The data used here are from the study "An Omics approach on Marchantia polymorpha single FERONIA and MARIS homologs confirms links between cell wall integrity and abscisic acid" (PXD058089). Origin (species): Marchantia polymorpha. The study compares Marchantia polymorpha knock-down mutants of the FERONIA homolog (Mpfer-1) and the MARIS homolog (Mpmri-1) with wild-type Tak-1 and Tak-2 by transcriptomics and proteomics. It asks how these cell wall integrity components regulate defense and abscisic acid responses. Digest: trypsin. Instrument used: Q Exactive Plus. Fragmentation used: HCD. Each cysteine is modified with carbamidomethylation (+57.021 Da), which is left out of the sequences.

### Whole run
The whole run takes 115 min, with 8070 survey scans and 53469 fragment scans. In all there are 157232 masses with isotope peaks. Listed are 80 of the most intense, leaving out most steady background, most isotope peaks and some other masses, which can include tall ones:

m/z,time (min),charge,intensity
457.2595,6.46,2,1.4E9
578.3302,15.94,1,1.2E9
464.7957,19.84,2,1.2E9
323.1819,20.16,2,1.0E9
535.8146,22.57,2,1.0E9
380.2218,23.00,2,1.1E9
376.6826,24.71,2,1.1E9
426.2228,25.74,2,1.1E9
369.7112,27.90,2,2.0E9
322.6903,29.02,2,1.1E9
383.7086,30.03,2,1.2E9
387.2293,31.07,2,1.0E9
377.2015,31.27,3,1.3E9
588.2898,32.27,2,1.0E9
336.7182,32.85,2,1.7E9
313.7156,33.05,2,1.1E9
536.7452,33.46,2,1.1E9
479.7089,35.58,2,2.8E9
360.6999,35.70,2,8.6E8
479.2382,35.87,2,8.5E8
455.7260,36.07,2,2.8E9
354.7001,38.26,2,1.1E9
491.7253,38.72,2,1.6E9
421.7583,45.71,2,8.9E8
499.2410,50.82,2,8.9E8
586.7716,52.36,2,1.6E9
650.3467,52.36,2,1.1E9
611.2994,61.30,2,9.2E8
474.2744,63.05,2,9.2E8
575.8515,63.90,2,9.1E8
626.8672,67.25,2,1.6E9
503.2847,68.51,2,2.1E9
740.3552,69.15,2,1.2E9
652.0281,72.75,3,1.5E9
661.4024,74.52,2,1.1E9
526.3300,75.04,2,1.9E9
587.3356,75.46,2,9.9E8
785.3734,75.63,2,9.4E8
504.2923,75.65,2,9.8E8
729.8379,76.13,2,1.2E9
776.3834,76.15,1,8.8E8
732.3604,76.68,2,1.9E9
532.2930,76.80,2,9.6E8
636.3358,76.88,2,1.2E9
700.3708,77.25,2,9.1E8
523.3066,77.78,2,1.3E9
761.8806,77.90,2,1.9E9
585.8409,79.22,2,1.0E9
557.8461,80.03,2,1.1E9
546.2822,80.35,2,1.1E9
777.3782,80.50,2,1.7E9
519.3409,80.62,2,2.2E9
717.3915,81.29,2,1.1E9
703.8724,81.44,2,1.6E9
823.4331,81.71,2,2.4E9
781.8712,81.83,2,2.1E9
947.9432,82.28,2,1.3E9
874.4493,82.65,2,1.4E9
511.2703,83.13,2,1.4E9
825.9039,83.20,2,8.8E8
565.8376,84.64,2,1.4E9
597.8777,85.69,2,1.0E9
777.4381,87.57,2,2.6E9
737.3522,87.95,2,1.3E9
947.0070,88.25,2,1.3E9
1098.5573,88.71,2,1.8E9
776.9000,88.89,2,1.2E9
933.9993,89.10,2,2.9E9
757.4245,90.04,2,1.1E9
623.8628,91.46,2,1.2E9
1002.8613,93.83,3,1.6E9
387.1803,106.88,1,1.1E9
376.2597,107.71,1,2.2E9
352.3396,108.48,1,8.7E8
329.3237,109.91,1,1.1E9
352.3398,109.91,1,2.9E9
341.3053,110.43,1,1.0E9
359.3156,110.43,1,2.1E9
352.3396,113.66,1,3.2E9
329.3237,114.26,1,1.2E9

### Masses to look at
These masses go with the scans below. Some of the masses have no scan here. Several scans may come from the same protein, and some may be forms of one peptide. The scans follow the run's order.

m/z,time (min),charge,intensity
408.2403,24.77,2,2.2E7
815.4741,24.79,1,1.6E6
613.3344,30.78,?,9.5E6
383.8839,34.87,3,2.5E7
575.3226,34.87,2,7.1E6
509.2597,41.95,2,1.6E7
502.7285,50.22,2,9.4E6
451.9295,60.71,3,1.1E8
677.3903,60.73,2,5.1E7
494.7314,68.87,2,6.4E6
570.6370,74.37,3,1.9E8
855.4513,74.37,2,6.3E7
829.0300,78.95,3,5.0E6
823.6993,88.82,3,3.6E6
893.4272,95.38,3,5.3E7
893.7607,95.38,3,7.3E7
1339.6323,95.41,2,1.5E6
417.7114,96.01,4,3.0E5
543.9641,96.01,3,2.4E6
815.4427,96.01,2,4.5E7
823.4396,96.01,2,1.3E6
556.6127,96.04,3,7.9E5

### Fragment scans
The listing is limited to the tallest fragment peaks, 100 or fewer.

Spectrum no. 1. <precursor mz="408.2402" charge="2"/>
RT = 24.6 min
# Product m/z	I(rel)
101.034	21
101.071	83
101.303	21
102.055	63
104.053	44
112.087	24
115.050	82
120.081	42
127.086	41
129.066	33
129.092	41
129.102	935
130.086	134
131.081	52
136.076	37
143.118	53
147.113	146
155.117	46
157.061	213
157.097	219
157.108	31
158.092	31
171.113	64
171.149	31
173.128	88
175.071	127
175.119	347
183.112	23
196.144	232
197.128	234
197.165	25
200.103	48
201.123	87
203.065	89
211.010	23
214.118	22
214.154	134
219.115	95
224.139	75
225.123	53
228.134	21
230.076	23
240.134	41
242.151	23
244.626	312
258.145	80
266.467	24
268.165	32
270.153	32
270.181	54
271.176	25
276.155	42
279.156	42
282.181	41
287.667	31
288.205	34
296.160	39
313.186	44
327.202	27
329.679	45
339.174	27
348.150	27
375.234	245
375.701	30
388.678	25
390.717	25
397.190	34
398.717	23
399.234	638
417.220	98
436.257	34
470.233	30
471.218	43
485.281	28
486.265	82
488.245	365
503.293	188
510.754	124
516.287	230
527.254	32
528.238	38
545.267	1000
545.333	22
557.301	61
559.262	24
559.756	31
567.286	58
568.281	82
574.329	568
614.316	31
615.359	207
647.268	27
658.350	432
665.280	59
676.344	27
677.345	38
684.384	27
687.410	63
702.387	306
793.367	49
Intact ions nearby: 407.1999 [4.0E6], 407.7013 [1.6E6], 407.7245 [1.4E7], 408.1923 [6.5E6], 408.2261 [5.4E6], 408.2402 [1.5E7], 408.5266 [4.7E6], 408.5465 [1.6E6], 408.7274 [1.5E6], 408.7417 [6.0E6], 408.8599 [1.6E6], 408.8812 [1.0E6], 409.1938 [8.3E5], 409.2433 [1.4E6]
What each peak is: precursor-H2O++ (399.23) | y5 (574.33) | y1 (175.12) | y3 (375.23) | y4 (503.29) | a2 (214.15) | a1 (101.07) | y4-NH3 (486.27) | b2-H2O (224.14) | y6 (687.41) | y5-NH3 (557.30) | b2-NH3 (225.12) | b3 (313.19) | y5-NH3++ (279.16) | b3-NH3 (296.16) | y2 (288.21) | y5++ (287.67) | y1-H2O (157.11) | y1-NH3 (158.09) | y4-H2O (485.28) | y2-NH3 (271.18) | imm(R-NH3) (112.09) | b2 (242.15)
Candidate sequences: {"QLAQSLR": "99%"}
Source protein: Puromycin-sensitive aminopeptidase (MARPO_0042s0035, A0A2R6X1M0)
Another precursor seems to contribute: GVIGPTDR (2+, m/z 407.72): b2 (157.10) | b3 (270.18) | b4 (327.20) | y4 (488.25) | y5 (545.27) | y6 (658.35)

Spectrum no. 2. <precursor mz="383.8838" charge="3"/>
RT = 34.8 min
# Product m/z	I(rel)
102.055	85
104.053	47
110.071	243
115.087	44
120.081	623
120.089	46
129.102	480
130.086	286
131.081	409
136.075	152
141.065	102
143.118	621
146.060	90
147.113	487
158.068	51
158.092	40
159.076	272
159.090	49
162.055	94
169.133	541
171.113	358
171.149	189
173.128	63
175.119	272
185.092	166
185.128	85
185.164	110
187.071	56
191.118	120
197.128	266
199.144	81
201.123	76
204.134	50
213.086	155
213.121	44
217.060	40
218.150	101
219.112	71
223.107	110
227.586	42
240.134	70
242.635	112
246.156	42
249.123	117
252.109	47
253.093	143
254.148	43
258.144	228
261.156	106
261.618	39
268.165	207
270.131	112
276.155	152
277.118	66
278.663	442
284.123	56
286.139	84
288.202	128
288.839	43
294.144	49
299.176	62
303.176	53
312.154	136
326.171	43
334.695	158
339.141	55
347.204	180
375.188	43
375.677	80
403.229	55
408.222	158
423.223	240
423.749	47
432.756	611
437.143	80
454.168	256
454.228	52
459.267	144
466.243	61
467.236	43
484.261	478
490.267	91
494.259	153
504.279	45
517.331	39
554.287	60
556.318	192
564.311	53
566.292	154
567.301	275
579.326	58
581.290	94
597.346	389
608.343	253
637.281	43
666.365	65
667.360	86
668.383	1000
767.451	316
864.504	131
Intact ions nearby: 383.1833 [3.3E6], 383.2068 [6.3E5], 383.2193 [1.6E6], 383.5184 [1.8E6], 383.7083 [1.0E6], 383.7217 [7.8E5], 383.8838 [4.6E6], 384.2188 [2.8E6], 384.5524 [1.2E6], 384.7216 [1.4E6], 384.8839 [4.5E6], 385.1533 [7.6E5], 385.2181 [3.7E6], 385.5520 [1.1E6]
What each peak is: y6 (668.38) | a2 (143.12) | y8++ (432.76) | y4 (484.26) | y5 (597.35) | b2 (171.11) | y7 (767.45) | y1 (175.12) | imm(H) (110.07) | a3 (258.14) | int(PVA) (268.17) | y3 (347.20) | y6++ (334.70) | int(DPV) (312.15) | y8 (864.50) | y4++ (242.64) | y9++ (490.27) | b3 (286.14) | y5++ (299.18) | int(ADP) (284.12) | y8-H2O++ (423.75) | y8+++ (288.84) | y4-NH3 (467.24) | y2 (246.16) | y1-NH3 (158.09)
Candidate sequences: {"VADPVAIHTAR": "99%"}
Source protein: Puromycin-sensitive aminopeptidase (MARPO_0042s0035, A0A2R6X1M0)
Another precursor seems to contribute: SNHDLSAFEK (3+, m/z 383.18): y1 (147.11) | y2 (276.16) | b3 (339.14) | y3 (423.22) | b4 (454.17) | y4 (494.26) | y5 (581.29)

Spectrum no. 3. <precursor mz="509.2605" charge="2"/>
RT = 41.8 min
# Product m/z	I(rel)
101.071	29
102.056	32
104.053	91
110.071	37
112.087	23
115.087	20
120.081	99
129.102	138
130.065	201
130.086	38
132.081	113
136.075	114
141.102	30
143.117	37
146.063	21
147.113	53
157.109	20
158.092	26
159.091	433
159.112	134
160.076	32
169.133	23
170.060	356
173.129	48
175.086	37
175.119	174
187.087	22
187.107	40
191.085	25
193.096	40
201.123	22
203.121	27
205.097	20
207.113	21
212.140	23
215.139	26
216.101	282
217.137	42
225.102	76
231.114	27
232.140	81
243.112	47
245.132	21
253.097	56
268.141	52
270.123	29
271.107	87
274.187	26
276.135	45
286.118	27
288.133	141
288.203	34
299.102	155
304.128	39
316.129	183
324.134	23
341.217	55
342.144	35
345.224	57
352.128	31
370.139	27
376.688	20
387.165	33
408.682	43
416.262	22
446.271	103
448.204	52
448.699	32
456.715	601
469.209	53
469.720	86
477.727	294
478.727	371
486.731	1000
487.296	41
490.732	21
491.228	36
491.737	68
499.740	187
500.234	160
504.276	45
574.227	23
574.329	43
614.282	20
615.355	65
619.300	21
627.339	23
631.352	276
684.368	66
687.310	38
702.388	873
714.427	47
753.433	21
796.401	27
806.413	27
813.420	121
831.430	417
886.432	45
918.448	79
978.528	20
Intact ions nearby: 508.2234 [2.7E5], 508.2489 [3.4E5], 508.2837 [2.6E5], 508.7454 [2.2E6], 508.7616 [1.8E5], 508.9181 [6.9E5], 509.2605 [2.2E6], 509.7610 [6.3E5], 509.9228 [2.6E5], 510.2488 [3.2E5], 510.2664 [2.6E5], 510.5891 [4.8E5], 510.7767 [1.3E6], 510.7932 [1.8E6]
What each peak is: y7 (702.39) | imm(W) (159.09) | y8 (831.43) | y6 (631.35) | b2 (316.13) | y1 (175.12) | a2 (288.13) | y8-H2O (813.42) | y4 (446.27) | y2 (232.14) | y3 (345.22) | y5 (574.33) | b3 (387.17) | imm(E) (102.06) | imm(Q) (101.07) | y1-NH3 (158.09) | imm(R-NH3) (112.09) | y1-H2O (157.11)
Candidate sequences: {"WEAGQTLGR": "99%"}
Source protein: Puromycin-sensitive aminopeptidase (MARPO_0042s0035, A0A2R6X1M0)

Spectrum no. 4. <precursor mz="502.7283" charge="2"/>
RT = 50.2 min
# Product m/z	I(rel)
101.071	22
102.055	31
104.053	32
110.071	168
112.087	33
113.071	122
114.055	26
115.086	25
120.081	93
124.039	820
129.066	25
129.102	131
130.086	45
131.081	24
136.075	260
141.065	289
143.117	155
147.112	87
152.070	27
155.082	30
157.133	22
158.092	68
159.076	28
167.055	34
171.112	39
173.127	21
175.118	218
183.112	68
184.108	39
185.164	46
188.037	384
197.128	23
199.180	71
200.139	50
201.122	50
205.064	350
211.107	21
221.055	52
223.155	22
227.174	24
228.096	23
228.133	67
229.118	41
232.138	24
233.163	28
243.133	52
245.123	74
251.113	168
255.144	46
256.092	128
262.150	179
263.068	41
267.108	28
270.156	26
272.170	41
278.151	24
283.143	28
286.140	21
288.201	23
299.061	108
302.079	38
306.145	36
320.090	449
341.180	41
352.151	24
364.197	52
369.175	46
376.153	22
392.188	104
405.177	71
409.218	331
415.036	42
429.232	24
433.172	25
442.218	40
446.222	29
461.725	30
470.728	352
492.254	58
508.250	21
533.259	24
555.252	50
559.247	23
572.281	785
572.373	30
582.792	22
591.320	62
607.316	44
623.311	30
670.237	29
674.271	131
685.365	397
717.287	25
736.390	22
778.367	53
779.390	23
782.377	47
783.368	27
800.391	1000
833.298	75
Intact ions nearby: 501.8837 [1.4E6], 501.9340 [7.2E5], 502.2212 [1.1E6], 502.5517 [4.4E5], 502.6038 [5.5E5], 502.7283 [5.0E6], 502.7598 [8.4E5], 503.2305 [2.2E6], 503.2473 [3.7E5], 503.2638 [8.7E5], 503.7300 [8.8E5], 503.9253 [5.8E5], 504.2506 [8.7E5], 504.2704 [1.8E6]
What each peak is: y6 (800.39) | y4 (572.28) | b3 (320.09) | y5 (685.37) | precursor-CH4SO++ (470.73) | b2 (205.06) | y3 (409.22) | b2-CH4SO (141.07) | imm(Y) (136.08) | y1 (175.12) | y2 (262.15) | b3-CH4SO (256.09) | y3-NH3 (392.19) | imm(F) (120.08) | y2-NH3 (245.12) | a4 (405.18) | y1-NH3 (158.09) | y4-NH3 (555.25) | int(DL-CO) (201.12) | y6-H2O (782.38) | b4-CH4SO (369.18) | int(DL) (229.12) | int(M[Oxidation]D) (263.07) | b3-H2O (302.08) | imm(R-NH3) (112.09) | imm(M) (104.05) | y6-NH3 (783.37) | b4 (433.17) | int(M[Oxidation]DL) (376.15)
Candidate sequences: {"GM[Oxidation]DLYFSR": "99%"}
Source protein: Puromycin-sensitive aminopeptidase (MARPO_0042s0035, A0A2R6X1M0)

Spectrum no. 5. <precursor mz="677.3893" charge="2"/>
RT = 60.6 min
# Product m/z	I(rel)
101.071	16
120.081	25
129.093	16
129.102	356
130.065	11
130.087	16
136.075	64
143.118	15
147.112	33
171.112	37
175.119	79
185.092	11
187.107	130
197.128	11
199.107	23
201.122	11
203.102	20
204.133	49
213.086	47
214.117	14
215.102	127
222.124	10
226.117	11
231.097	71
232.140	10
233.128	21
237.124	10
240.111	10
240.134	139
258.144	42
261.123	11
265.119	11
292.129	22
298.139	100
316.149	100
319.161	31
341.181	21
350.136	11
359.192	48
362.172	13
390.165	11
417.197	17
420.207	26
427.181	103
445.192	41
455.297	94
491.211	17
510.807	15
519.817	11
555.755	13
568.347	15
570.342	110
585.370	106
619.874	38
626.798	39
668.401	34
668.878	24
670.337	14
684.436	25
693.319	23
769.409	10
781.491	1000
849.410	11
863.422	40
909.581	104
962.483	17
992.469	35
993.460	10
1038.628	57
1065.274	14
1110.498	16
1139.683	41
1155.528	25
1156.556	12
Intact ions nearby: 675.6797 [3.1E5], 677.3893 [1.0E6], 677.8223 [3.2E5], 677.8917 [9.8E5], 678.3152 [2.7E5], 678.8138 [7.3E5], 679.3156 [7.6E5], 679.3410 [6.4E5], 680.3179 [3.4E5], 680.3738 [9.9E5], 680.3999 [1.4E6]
What each peak is: y7 (781.49) | int(EK-H2O) (240.13) | a2 (187.11) | b2 (215.10) | y10++ (570.34) | y5 (585.37) | y8 (909.58) | b4-H2O (427.18) | b3 (316.15) | b3-H2O (298.14) | y8++ (455.30) | y1 (175.12) | int(TE) (231.10) | y9 (1038.63) | int(TEK) (359.19) | int(TE-H2O) (213.09) | int(EK) (258.14) | y10 (1139.68) | b4 (445.19) | y11++ (619.87) | y6 (684.44) | precursor-NH3++ (668.88) | int(TEK-H2O) (341.18) | int(TE-CO) (203.10) | a4 (417.20) | y5-NH3 (568.35) | y9-H2O++ (510.81) | b6 (670.34) | int(PV) (197.13) | y9++ (519.82) | int(PS) (185.09) | int(VT) (201.12) | b7 (769.41)
Candidate sequences: {"DVTEKPVPSLLR": "99%"}
Source protein: Puromycin-sensitive aminopeptidase (MARPO_0042s0035, A0A2R6X1M0)

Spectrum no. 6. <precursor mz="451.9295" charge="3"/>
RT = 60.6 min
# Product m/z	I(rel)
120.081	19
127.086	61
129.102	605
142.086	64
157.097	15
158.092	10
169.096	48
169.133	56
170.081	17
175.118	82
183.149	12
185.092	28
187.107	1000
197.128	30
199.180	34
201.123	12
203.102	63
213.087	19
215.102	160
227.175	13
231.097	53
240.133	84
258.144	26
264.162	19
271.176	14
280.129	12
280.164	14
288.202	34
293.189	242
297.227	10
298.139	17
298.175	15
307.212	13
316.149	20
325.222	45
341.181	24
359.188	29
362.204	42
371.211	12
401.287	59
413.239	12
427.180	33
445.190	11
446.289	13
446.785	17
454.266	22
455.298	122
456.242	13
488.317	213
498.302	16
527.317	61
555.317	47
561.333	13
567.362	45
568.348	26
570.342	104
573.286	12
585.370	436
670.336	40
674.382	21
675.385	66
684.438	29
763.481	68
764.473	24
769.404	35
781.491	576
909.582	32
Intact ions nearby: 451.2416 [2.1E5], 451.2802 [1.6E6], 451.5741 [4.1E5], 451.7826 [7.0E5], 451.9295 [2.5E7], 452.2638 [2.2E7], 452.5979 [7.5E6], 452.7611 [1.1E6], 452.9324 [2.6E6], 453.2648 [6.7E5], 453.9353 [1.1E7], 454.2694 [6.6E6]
Same neutral mass as scan 5, at another charge and at about the same time. The peaks in common include scan 5's b7, y1, y5, y6, y7, y8, y8++ and y10++.
What each peak is: a2 (187.11) | y7 (781.49) | y5 (585.37) | y5++ (293.19) | y4 (488.32) | b2 (215.10) | y8++ (455.30) | y10++ (570.34) | int(EK-H2O) (240.13) | y1 (175.12) | y7-H2O (763.48) | int(TE-CO) (203.10) | y3 (401.29) | int(PV-CO) (169.13) | int(TE) (231.10) | y5-H2O (567.36) | int(KPV) (325.22) | b6 (670.34) | b7 (769.40) | y2 (288.20) | int(LL-CO) (199.18) | b4-H2O (427.18) | y8 (909.58) | int(PV) (197.13) | y6 (684.44) | int(PS) (185.09) | y5-NH3 (568.35) | int(EK) (258.14) | int(EKPV) (454.27) | b3 (316.15) | int(TE-H2O) (213.09) | b3-H2O (298.14) | y8-NH3++ (446.79) | int(PS-CO) (157.10) | int(PSL) (298.18) | int(PSL-H2O) (280.16) | y2-NH3 (271.18) | int(TEKP) (456.24) | int(LL) (227.18) | y10-H2O++ (561.33) | y8-H2O++ (446.29) | int(VT) (201.12) | b5 (573.29) | b4 (445.19) | y1-NH3 (158.09)
Candidate sequences: {"DVTEKPVPSLLR": "99%"}
Source protein: Puromycin-sensitive aminopeptidase (MARPO_0042s0035, A0A2R6X1M0)

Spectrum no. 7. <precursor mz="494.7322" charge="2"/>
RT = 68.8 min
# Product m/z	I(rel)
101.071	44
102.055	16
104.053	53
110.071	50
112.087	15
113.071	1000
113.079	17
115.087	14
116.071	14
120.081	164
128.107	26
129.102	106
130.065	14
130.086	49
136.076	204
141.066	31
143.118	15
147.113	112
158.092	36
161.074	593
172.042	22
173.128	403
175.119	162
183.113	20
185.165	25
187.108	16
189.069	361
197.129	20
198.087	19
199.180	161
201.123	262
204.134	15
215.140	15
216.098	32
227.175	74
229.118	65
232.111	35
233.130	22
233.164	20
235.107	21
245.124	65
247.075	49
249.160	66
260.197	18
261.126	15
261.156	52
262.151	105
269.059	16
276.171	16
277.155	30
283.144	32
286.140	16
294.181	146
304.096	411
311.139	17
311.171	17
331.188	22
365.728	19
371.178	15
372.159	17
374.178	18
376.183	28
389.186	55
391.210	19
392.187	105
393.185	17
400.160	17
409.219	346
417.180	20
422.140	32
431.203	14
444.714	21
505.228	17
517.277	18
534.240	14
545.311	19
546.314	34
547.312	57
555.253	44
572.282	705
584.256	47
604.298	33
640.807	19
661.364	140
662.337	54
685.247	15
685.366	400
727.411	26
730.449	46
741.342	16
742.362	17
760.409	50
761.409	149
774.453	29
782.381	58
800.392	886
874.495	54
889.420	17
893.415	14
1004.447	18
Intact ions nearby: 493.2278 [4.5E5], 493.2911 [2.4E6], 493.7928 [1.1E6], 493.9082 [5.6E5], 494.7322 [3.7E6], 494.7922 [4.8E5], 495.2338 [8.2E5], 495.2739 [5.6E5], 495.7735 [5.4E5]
Compared with scan 4, this peptide measures about 15.99 Da lighter. The peaks in common include that scan's y1, y2, y3, y4, y5 and y6. Shifted by that mass: scan 4's b2 to 189.07, b3 to 304.10, b4 to 417.18.
What each peak is: y6 (800.39) | y4 (572.28) | a2 (161.07) | b3 (304.10) | y5 (685.37) | b2 (189.07) | y3 (409.22) | int(DL-CO) (201.12) | imm(Y) (136.08) | imm(F) (120.08) | y1 (175.12) | y2 (262.15) | int(LY-CO) (249.16) | int(DL) (229.12) | y2-NH3 (245.12) | y6-H2O (782.38) | a4 (389.19) | imm(M) (104.05) | int(MD) (247.08) | y4-NH3 (555.25) | y1-NH3 (158.09) | int(YF-CO) (283.14) | int(LY) (277.16) | int(FS) (235.11) | b4 (417.18) | y3-H2O (391.21) | int(YF) (311.14) | imm(R-NH3) (112.09)
Candidate sequences: {"GMDLYFSR": "99%"}
Source protein: Puromycin-sensitive aminopeptidase (MARPO_0042s0035, A0A2R6X1M0)

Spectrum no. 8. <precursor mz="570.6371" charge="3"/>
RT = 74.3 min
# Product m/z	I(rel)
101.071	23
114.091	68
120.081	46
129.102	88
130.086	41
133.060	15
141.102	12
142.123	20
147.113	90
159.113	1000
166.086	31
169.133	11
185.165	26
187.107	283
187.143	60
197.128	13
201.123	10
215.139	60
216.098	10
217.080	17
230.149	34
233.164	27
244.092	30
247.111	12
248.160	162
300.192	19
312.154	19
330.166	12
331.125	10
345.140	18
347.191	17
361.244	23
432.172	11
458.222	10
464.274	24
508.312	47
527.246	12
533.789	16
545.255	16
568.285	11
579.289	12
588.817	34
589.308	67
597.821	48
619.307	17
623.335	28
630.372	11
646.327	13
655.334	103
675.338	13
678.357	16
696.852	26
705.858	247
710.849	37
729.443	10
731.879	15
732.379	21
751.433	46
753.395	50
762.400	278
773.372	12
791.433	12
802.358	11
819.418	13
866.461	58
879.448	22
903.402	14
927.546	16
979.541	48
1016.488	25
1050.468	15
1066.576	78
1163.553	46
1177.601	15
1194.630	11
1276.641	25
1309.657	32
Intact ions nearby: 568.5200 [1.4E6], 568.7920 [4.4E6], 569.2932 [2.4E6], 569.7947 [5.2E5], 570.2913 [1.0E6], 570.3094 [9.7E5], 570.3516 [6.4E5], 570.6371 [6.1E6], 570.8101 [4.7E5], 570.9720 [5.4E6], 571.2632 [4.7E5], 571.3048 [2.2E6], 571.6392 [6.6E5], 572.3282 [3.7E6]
What each peak is: a2 (159.11) | b2 (187.11) | y13++ (762.40) | y12++ (705.86) | y2 (248.16) | y11++ (655.33) | y1 (147.11) | y1-H2O (129.10) | y9 (1066.58) | y10-NH3++ (589.31) | int(LT) (215.14) | int(LT-CO) (187.14) | y7 (866.46) | y13-H2O++ (753.40) | y8 (979.54) | y10++ (597.82) | y4 (508.31) | y6 (751.43) | imm(F) (120.08) | y1-NH3 (130.09) | y2-H2O (230.15) | y10-H2O++ (588.82) | y11 (1309.66) | int(DQ) (244.09) | y5 (623.34) | y12-H2O++ (696.85) | y3 (361.24) | imm(Q) (101.07) | b13++ iso1 (732.38) | b3 (300.19) | int(LTD-H2O) (312.15) | int(TDQ) (345.14) | int(TD) (217.08) | y9++ (533.79) | b13++ (731.88) | y10-NH3 (1177.60) | int(LT-H2O) (197.13) | b12++ (675.34) | y11-H2O++ (646.33) | int(LTD) (330.17) | int(TDQS) (432.17) | y10 (1194.63) | int(SL) (201.12) | int(QS) (216.10) | int(LTDQ) (458.22) | int(DQS) (331.13)
Candidate sequences: {"SVLTDQSLDKDFITK": "99%"}
Source protein: Puromycin-sensitive aminopeptidase (MARPO_0042s0035, A0A2R6X1M0)

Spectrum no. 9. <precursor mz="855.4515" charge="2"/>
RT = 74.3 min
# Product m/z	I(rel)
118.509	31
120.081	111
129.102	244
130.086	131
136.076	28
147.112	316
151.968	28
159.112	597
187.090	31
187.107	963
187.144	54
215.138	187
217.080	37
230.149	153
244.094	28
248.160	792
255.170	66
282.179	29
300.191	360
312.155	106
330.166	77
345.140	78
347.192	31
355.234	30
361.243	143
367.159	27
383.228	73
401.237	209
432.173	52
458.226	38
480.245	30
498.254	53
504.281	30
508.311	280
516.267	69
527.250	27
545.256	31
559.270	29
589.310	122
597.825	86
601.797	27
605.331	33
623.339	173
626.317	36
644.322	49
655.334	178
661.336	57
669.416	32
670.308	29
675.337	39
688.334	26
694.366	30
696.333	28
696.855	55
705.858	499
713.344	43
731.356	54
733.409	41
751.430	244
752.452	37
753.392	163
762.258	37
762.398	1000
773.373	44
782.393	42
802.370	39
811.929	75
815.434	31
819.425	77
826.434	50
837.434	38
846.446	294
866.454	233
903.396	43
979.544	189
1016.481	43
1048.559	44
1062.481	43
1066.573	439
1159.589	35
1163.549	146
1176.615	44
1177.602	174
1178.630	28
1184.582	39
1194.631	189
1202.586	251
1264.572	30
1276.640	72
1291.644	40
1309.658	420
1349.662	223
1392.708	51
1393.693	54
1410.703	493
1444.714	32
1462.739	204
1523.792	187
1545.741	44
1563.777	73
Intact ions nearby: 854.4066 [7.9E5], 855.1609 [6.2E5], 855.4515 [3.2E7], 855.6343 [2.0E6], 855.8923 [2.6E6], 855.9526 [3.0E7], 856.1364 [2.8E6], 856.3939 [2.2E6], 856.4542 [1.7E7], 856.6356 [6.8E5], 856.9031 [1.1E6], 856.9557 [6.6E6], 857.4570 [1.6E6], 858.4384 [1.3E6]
Same neutral mass as scan 8, at another charge and at about the same time. Shared peaks include scan 8's y8, y9, y10, y10++, y11, y11++, y12++ and y13++.
What each peak is: y13++ (762.40) | b2 (187.11) | y2 (248.16) | a2 (159.11) | y12++ (705.86) | y12 (1410.70) | y9 (1066.57) | y11 (1309.66) | b3 (300.19) | y1 (147.11) | precursor-H2O++ (846.45) | y4 (508.31) | b11 (1202.59) | y1-H2O (129.10) | y6 (751.43) | y7 (866.45) | b12 (1349.66) | b4 (401.24) | b13 (1462.74) | y10 (1194.63) | y8 (979.54) | y13 (1523.79) | int(LT) (215.14) | y11++ (655.33) | y10-NH3 (1177.60) | y5 (623.34) | y13-H2O++ (753.39) | y2-H2O (230.15) | y3 (361.24) | y1-NH3 (130.09) | y10-NH3++ (589.31) | imm(F) (120.08) | int(LTD-H2O) (312.16) | y10++ (597.83) | int(TDQ) (345.14) | int(LTD) (330.17) | y14++ (811.93) | b4-H2O (383.23) | b14 (1563.78) | b5 (516.27) | y12-H2O++ (696.86) | b7 (731.36) | int(LT-CO) (187.14) | b5-H2O (498.25) | int(TDQS) (432.17) | y12-H2O (1392.71) | b8-H2O (826.43) | b6 (644.32) | y9-H2O (1048.56) | y10-H2O (1176.62) | b7-H2O (713.34) | b14++ (782.39) | y11-H2O (1291.64) | b11-H2O (1184.58) | b12++ (675.34) | int(LTDQ) (458.23) | int(TD) (217.08) | b6-H2O (626.32) | y5-H2O (605.33) | int(KDFI) (504.28) | b3-H2O (282.18) | int(DQ) (244.09) | b11++ (601.80)
Candidate sequences: {"SVLTDQSLDKDFITK": "99%"}
Source protein: Puromycin-sensitive aminopeptidase (MARPO_0042s0035, A0A2R6X1M0)

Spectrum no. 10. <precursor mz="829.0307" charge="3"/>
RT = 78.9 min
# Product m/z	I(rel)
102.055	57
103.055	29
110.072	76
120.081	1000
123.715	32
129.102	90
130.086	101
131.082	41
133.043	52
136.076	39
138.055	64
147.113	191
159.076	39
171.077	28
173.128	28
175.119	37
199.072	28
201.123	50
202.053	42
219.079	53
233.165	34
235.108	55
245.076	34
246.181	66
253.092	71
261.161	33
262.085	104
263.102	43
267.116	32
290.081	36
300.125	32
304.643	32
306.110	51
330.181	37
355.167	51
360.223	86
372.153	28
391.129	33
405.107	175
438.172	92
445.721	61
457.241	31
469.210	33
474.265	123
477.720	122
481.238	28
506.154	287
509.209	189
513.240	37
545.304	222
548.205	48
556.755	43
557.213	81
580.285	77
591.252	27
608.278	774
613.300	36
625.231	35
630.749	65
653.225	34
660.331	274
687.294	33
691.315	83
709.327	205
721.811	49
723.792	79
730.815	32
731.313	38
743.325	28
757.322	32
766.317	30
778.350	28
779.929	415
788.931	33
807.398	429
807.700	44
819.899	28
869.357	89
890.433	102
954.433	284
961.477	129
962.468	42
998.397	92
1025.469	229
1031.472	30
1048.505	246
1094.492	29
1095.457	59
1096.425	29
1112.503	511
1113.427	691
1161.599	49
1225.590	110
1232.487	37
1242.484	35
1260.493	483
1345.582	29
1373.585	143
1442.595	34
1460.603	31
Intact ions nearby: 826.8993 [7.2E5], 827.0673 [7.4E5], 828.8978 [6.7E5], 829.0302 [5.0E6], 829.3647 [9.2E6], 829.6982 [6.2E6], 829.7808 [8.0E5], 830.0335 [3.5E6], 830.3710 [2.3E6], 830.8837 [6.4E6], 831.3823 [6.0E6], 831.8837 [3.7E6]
What each peak is: imm(F) (120.08) | b6 (608.28) | b10 (1113.43) | y10 (1112.50) | b11 (1260.49) | y7 (807.40) | int(TCED) (506.15) | y8 (954.43) | y6 (660.33) | y10-CH4SO (1048.51) | y9 (1025.47) | y5 (545.30) | b7 (709.33) | y1 (147.11) | b5 (509.21) | int(CED) (405.11) | b12 (1373.59) | y9-CH4SO (961.48) | y4 (474.27) | y8++ (477.72) | y11 (1225.59) | int(TC) (262.09) | y8-CH4SO (890.43) | y1-NH3 (130.09) | b4 (438.17) | b9 (998.40) | y1-H2O (129.10) | b8 (869.36) | y3 (360.22) | b7-H2O (691.32) | b10++ (557.21) | a6 (580.29) | imm(H) (110.07) | b2 (253.09) | y2 (246.18) | b11++ (630.75) | y8-CH4SO++ (445.72) | imm(E) (102.06) | int(DF-CO) (235.11) | int(AM[Oxidation]) (219.08) | imm(C(cam)) (133.04) | int(SAM[Oxidation]) (306.11) | b7++ (355.17) | int(VT) (201.12) | b13-H2O++ (721.81) | b10-H2O++ (548.21) | precursor-CH4SO+++ (807.70) | y10++ (556.76) | int(DF) (263.10) | int(SA-CO) (131.08) | int(SA) (159.08) | b13++ iso1 (731.31) | y9++ (513.24) | int(CE) (290.08) | y11++ (613.30) | b11-H2O (1242.48) | int(ED) (245.08) | b13-H2O (1442.60) | int(FL-CO) (233.17) | int(TCE) (391.13) | y8-NH3++ (469.21) | int(FL) (261.16) | b12++ (687.29) | b14-H2O++ (757.32) | b13++ (730.82) | b6++ (304.64) | y4-NH3 (457.24) | b13 (1460.60) | a12 (1345.58) | y10-H2O (1094.49) | y9-CH4SO++ (481.24) | int(DGQA) (372.15) | int(VT-CO) (173.13) | b6-NH3 (591.25)
Candidate sequences: {"HDGQAVTCEDFLSAM[Oxidation]FDANNVK": "99%"}
Source protein: Puromycin-sensitive aminopeptidase (MARPO_0042s0035, A0A2R6X1M0)

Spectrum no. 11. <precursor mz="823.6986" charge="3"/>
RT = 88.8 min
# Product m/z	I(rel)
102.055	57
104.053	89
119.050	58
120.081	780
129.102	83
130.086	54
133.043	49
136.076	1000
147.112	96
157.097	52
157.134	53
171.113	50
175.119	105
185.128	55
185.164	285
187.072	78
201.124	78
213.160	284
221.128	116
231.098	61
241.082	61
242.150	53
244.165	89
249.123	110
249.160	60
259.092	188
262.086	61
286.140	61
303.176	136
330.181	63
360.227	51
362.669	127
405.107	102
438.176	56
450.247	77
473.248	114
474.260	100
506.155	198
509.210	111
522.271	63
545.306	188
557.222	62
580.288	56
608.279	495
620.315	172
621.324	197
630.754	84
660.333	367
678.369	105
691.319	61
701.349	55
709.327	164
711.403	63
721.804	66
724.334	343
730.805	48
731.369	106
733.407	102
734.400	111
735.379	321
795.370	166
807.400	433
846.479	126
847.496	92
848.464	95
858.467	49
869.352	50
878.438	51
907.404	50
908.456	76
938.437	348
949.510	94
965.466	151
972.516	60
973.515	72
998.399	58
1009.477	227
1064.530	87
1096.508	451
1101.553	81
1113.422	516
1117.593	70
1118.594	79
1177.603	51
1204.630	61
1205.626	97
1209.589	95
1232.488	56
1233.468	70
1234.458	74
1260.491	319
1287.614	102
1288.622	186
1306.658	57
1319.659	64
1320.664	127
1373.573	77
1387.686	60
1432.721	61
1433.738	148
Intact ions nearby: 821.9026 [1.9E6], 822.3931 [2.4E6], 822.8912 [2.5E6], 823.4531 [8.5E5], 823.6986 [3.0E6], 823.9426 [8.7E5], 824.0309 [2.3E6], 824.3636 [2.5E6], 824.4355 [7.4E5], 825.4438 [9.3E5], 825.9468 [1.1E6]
Against scan 10, this peptide measures about 16.00 Da lighter. Recurring here: that scan's b12, b13++, y1, y3, y4, y5, y6 and y7. Shifted by that mass: scan 10's y8 to 938.44, y9 to 1009.48, y10 to 1096.51, y11 to 1209.59.
What each peak is: imm(F) (120.08) | b10 (1113.42) | b6 (608.28) | y10 (1096.51) | y7 (807.40) | y6 (660.33) | y8 (938.44) | b11 (1260.49) | y9 (1009.48) | int(TCED) (506.16) | y5 (545.31) | b7 (709.33) | b5 (509.21) | int(CED) (405.11) | y4 (474.26) | y1 (147.11) | y11 (1209.59) | imm(M) (104.05) | b11++ (630.75) | y1-H2O (129.10) | b12 (1373.57) | b13-H2O++ (721.80) | b10++ (557.22) | b7-H2O (691.32) | b9 (998.40) | imm(E) (102.06) | b4 (438.18) | a6 (580.29) | y1-NH3 (130.09) | y3 (360.23) | b8 (869.35) | imm(C(cam)) (133.04) | b13++ (730.81)
Candidate sequences: {"HDGQAVTCEDFLSAMFDANNVK": "99%"}
Source protein: Puromycin-sensitive aminopeptidase (MARPO_0042s0035, A0A2R6X1M0)

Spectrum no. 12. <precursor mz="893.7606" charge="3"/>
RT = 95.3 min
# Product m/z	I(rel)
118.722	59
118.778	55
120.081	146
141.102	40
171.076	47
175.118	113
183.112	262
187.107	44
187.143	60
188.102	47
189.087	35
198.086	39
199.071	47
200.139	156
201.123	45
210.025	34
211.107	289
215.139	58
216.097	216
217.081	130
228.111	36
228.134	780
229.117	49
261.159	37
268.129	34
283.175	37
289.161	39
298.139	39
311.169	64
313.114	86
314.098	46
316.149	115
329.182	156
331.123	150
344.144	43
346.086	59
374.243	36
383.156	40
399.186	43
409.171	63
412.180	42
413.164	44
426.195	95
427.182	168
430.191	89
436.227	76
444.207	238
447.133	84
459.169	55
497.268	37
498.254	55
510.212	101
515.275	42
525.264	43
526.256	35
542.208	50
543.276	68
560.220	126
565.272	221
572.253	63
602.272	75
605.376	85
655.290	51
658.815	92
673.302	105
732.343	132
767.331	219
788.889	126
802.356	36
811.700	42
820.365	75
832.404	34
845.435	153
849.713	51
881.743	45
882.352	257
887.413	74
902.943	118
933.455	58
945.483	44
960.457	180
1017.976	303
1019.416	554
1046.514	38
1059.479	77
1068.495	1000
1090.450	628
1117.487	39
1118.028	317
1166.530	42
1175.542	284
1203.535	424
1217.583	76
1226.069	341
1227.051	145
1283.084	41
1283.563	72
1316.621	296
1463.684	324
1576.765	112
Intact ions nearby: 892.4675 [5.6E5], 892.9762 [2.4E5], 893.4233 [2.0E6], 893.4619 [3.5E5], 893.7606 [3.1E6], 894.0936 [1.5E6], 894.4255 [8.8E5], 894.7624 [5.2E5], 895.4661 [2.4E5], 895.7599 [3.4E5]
What each peak is: y18++ (1068.50) | b2 (228.13) | y9 (1090.45) | y8 (1019.42) | y10 (1203.54) | y21++ (1226.07) | y12 (1463.68) | y19++ (1118.03) | y17++ (1017.98) | y11 (1316.62) | b2-NH3 (211.11) | y20++ (1175.54) | int(VT-H2O) (183.11) | y7 (882.35) | b4 (444.21) | y4 (565.27) | y6 (767.33) | int(NT) (216.10) | y16++ (960.46) | b4-NH3 (427.18) | a2 (200.14) | b3 (329.18) | y14++ (845.44) | int(NTD) (331.12) | imm(F) (120.08) | y12++ (732.34) | int(TD) (217.08) | y13++ (788.89) | y15++ (902.94) | int(TDV) (316.15) | y1 (175.12) | y13 (1576.77) | y8++ (510.21) | b4-H2O (426.20) | y11++ (658.82) | int(NTDV) (430.19) | int(NTD-H2O) (313.11) | int(TDDD) (447.13) | y18-H2O++ (1059.48) | y3 (436.23) | y10++ (602.27) | precursor-H2O+++ (887.41) | b5 (543.28) | b3-H2O (311.17) | int(DDD) (346.09) | int(DDDL) (459.17) | int(DL) (229.12) | int(NT-CO) (188.10) | int(TD-H2O) (199.07) | int(VT) (201.12) | b5-H2O (525.26) | int(DDL) (344.14) | y20-H2O++ (1166.53) | y22++ (1283.08) | int(NT-H2O) (198.09) | int(TDV-H2O) (298.14) | y2 (289.16) | int(LF) (261.16) | int(LLF) (374.24) | int(TD-CO) (189.09) | b5-NH3 (526.26)
Candidate sequences: {"LNTDVTDDDLLFLLAHDSDEFNR as its M+1 isotope": "99%"}
Source protein: Puromycin-sensitive aminopeptidase (MARPO_0042s0035, A0A2R6X1M0)

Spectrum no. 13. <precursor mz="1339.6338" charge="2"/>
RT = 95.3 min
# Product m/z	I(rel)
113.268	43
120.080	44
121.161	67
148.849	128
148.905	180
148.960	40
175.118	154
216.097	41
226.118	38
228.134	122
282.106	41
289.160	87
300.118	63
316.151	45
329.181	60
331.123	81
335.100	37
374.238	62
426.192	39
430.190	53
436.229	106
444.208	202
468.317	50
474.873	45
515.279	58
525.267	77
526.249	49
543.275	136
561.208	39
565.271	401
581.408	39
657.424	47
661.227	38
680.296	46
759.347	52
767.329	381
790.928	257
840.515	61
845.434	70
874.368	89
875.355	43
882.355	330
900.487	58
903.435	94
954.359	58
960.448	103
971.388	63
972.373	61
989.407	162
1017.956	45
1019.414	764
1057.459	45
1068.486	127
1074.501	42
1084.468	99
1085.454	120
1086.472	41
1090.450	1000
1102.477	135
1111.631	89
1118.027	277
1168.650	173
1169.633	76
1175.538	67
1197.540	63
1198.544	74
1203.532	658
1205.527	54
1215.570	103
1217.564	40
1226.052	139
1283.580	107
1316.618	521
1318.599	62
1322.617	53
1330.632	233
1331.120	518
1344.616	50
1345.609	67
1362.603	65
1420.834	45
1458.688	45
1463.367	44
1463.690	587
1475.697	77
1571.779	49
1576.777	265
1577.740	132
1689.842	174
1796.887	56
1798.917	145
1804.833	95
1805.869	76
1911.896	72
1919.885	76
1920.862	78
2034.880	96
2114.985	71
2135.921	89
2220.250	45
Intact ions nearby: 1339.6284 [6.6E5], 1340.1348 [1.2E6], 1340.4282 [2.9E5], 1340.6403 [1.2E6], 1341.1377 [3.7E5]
What each peak is: y9 (1090.45) | y8 (1019.41) | y10 (1203.53) | y12 (1463.69) | y11 (1316.62) | precursor-NH3++ (1331.12) | y4 (565.27) | y6 (767.33) | y7 (882.36) | y19++ (1118.03) | y13 (1576.78) | precursor-H2O++ (1330.63) | b4 (444.21) | y14 (1689.84) | b9 (989.41) | y1 (175.12) | y21++ (1226.05) | b5 (543.28) | b10 (1102.48) | y18++ (1068.49) | b2 (228.13) | b10-NH3 (1085.45) | y3 (436.23) | b11 (1215.57) | y16++ (960.45) | b10-H2O (1084.47) | b8 (874.37) | y2 (289.16) | int(NTD) (331.12) | b13 (1475.70) | b5-H2O (525.27) | y16 (1919.89) | b11-NH3 (1198.54) | b17 (1911.90) | y14++ (845.43) | b12-NH3 (1345.61) | y20++ (1175.54) | b9-H2O (971.39) | b11-H2O (1197.54) | b9-NH3 (972.37) | b3 (329.18) | a5 (515.28) | b16 (1796.89) | int(NTDV) (430.19) | b7 (759.35) | b12-H2O (1344.62) | b14-NH3 (1571.78) | b5-NH3 (526.25) | y5 (680.30) | y17++ (1017.96) | b13-NH3 (1458.69) | int(TDV) (316.15) | imm(F) (120.08) | int(NT) (216.10) | y21-NH3++ (1217.56) | b4-H2O (426.19)
Candidate sequences: {"LNTDVTDDDLLFLLAHDSDEFNR": "99%"}
Source protein: Puromycin-sensitive aminopeptidase (MARPO_0042s0035, A0A2R6X1M0)

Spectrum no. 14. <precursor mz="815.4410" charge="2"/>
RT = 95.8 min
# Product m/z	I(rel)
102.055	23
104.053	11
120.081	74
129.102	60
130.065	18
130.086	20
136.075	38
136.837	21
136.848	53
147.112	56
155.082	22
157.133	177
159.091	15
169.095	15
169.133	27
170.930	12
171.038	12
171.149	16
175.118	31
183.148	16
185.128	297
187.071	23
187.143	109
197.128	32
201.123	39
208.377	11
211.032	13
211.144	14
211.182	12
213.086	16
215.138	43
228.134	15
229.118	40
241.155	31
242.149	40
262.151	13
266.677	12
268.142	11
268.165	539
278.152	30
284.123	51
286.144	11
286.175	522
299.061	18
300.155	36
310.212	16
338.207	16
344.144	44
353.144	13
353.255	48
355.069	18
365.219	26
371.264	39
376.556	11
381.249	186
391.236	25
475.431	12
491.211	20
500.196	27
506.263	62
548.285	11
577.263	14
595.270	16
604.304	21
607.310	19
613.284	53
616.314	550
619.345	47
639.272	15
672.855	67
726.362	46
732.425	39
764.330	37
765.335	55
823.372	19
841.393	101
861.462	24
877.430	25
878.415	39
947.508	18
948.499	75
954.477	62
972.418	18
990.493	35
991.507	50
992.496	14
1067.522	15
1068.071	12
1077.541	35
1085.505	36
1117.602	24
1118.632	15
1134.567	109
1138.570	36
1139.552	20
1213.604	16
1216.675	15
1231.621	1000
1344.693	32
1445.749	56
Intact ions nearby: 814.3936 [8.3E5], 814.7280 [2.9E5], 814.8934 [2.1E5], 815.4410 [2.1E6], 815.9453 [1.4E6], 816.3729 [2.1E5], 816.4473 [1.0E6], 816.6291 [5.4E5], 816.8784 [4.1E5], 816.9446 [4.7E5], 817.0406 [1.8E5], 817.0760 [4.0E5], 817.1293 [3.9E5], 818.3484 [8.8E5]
What each peak is: y11 (1231.62) | y11++ (616.31) | b3-H2O (268.17) | b3 (286.18) | b2 (185.13) | b4-H2O (381.25) | a2 (157.13) | y10 (1134.57) | int(IT-CO) (187.14) | y8 (948.50) | y12++ (672.86) | y4 (506.26) | y1-H2O (129.10) | y13 (1445.75) | y1 (147.11) | int(PGESEL) (613.28) | int(PGE) (284.12) | y5 (619.35) | int(IT) (215.14) | int(ID) (229.12) | int(ID-CO) (201.12) | y6 (732.43) | y9 (1077.54) | y12 (1344.69) | int(IT-H2O) (197.13) | y2 (278.15) | int(PGESE) (500.20) | y3 (391.24) | y7 (861.46) | int(GE) (187.07) | imm(E) (102.06) | int(PG) (155.08) | y1-NH3 (130.09) | y11-H2O++ (607.31) | y11-H2O (1213.60) | int(LP-CO) (183.15) | int(LP) (211.14) | imm(M) (104.05)
Candidate sequences: {"AITLPGESELIDLMK": "99%"}
Source protein: Puromycin-sensitive aminopeptidase (MARPO_0042s0035, A0A2R6X1M0)

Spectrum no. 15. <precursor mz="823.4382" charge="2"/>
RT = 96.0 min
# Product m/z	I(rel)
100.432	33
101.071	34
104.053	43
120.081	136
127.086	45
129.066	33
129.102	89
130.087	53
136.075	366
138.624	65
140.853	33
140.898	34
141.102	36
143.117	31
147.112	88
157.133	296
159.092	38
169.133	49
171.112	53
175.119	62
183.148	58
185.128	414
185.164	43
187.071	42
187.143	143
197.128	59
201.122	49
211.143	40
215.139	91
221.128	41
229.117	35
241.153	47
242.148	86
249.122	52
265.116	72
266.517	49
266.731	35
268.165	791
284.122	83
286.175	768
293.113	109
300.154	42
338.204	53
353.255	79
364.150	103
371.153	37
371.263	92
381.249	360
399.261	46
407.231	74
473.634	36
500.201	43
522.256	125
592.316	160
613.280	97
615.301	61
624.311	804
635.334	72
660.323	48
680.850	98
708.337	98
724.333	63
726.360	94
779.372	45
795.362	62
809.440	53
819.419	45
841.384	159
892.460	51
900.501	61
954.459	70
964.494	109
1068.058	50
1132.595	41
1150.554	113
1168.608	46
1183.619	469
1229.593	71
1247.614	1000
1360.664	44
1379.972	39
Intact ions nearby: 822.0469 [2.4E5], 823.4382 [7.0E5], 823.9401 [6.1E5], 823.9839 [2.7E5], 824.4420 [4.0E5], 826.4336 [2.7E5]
Relative to scan 14, the neutral mass is about 15.99 Da heavier. Recurring here: that scan's b2, b3 and y1. Moved by the same mass: that scan's y3 to 407.23, y4 to 522.26, y5 to 635.33, y8 to 964.49, y10 to 1150.55.
What each peak is: y11 (1247.61) | y11++ (624.31) | b3-H2O (268.17) | b3 (286.18) | y11-CH4SO (1183.62) | b2 (185.13) | b4-H2O (381.25) | a2 (157.13) | y11-CH4SO++ (592.32) | int(IT-CO) (187.14) | y4 (522.26) | y10 (1150.55) | y8 (964.49) | y12++ (680.85) | int(PGESEL) (613.28) | a4 (371.26) | int(IT) (215.14) | y1-H2O (129.10) | y1 (147.11) | int(PGE) (284.12) | y3 (407.23) | y5 (635.33) | y11-H2O (1229.59) | y8-CH4SO (900.50) | y11-H2O++ (615.30) | int(IT-H2O) (197.13) | int(LP-CO) (183.15) | y1-NH3 (130.09) | int(ID-CO) (201.12) | b4 (399.26) | imm(M) (104.05) | int(GE) (187.07) | int(LP) (211.14) | int(PGES) (371.15) | int(ID) (229.12)
Candidate sequences: {"AITLPGESELIDLM[Oxidation]K": "99%"}
Source protein: Puromycin-sensitive aminopeptidase (MARPO_0042s0035, A0A2R6X1M0)

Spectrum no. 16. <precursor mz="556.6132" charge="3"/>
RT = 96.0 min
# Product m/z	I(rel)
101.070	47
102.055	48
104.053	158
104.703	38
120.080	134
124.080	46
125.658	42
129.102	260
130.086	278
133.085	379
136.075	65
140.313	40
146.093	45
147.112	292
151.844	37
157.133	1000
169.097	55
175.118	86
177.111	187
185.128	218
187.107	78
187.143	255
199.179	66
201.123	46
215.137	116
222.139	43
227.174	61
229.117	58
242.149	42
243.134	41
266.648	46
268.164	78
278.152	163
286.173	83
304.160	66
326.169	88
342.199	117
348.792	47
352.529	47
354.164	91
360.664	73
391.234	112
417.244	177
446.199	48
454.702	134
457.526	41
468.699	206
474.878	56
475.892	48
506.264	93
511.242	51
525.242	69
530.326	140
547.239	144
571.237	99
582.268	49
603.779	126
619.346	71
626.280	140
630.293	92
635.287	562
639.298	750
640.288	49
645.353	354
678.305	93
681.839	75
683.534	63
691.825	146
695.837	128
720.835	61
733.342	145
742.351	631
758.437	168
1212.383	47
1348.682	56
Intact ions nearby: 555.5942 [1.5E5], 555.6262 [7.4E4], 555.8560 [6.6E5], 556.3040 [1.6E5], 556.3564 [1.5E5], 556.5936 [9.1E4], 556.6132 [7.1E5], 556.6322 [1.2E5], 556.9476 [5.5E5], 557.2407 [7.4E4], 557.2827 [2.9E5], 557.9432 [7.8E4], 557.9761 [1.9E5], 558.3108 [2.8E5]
Relative to scan 14, this peptide measures about 37.95 Da heavier. Shared peaks include scan 14's b2, b3, y1, y2, y3, y4 and y5. Shifted by that mass, divided by the ion's charge: that scan's y11++ to 635.29, y12++ to 691.83.
What each peak is: a2 (157.13) | y13++ (742.35) | y11++ (635.29) | y1 (147.11) | y1-NH3 (130.09) | y1-H2O (129.10) | int(IT-CO) (187.14) | b2 (185.13) | y2 (278.15) | imm(M) (104.05) | y12++ (691.83) | y13-H2O++ (733.34) | y11-H2O++ (626.28) | int(LID) (342.20) | int(IT) (215.14) | y3 (391.23) | y4 (506.26) | b3 (286.17) | b3-H2O (268.16) | y5 (619.35) | int(LI-CO) (199.18) | int(LI) (227.17) | int(ID) (229.12) | imm(E) (102.06) | int(ID-CO) (201.12) | int(EL) (243.13)
Candidate sequences: {"AITLPGESELIDLMK and a calcium ion in place of two protons (+37.947 Da), position not fixed by the fragments": "90%"}
Source protein: Puromycin-sensitive aminopeptidase (MARPO_0042s0035, A0A2R6X1M0)

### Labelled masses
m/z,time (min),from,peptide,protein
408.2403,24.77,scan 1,QLAQSLR,Puromycin-sensitive aminopeptidase (A0A2R6X1M0)
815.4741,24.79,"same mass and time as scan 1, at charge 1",QLAQSLR,Puromycin-sensitive aminopeptidase (A0A2R6X1M0)
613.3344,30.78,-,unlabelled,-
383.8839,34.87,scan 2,VADPVAIHTAR,Puromycin-sensitive aminopeptidase (A0A2R6X1M0)
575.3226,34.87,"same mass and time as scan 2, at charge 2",VADPVAIHTAR,Puromycin-sensitive aminopeptidase (A0A2R6X1M0)
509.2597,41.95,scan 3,WEAGQTLGR,Puromycin-sensitive aminopeptidase (A0A2R6X1M0)
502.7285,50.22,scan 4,GM[Oxidation]DLYFSR,Puromycin-sensitive aminopeptidase (A0A2R6X1M0)
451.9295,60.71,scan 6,DVTEKPVPSLLR,Puromycin-sensitive aminopeptidase (A0A2R6X1M0)
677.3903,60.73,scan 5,DVTEKPVPSLLR,Puromycin-sensitive aminopeptidase (A0A2R6X1M0)
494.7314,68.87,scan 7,GMDLYFSR,Puromycin-sensitive aminopeptidase (A0A2R6X1M0)
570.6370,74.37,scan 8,SVLTDQSLDKDFITK,Puromycin-sensitive aminopeptidase (A0A2R6X1M0)
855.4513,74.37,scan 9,SVLTDQSLDKDFITK,Puromycin-sensitive aminopeptidase (A0A2R6X1M0)
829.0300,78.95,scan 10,HDGQAVTCEDFLSAM[Oxidation]FDANNVK,Puromycin-sensitive aminopeptidase (A0A2R6X1M0)
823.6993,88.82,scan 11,HDGQAVTCEDFLSAMFDANNVK,Puromycin-sensitive aminopeptidase (A0A2R6X1M0)
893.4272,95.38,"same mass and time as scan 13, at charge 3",LNTDVTDDDLLFLLAHDSDEFNR,Puromycin-sensitive aminopeptidase (A0A2R6X1M0)
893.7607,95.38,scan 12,LNTDVTDDDLLFLLAHDSDEFNR as its M+1 isotope,Puromycin-sensitive aminopeptidase (A0A2R6X1M0)
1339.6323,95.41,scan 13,LNTDVTDDDLLFLLAHDSDEFNR,Puromycin-sensitive aminopeptidase (A0A2R6X1M0)
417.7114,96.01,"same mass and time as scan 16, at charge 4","AITLPGESELIDLMK, carrying a calcium ion in place of two protons (+37.947 Da) at an undetermined site",Puromycin-sensitive aminopeptidase (A0A2R6X1M0)
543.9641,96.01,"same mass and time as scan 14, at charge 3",AITLPGESELIDLMK,Puromycin-sensitive aminopeptidase (A0A2R6X1M0)
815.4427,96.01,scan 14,AITLPGESELIDLMK,Puromycin-sensitive aminopeptidase (A0A2R6X1M0)
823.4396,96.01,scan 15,AITLPGESELIDLM[Oxidation]K,Puromycin-sensitive aminopeptidase (A0A2R6X1M0)
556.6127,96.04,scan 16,AITLPGESELIDLMK with a calcium ion in place of two protons (+37.947 Da) (unlocalised),Puromycin-sensitive aminopeptidase (A0A2R6X1M0)

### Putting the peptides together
- Scans 1, 2, 3, 4, 5, 6, 7, 8, 9, 10, 11, 12, 13, 14, 15 and 16: 9 peptides of Puromycin-sensitive aminopeptidase (MARPO_0042s0035, A0A2R6X1M0). These scans cover residues 509-538, 642-653, 661-692, 720-760 and 766-772 of its 990 residues.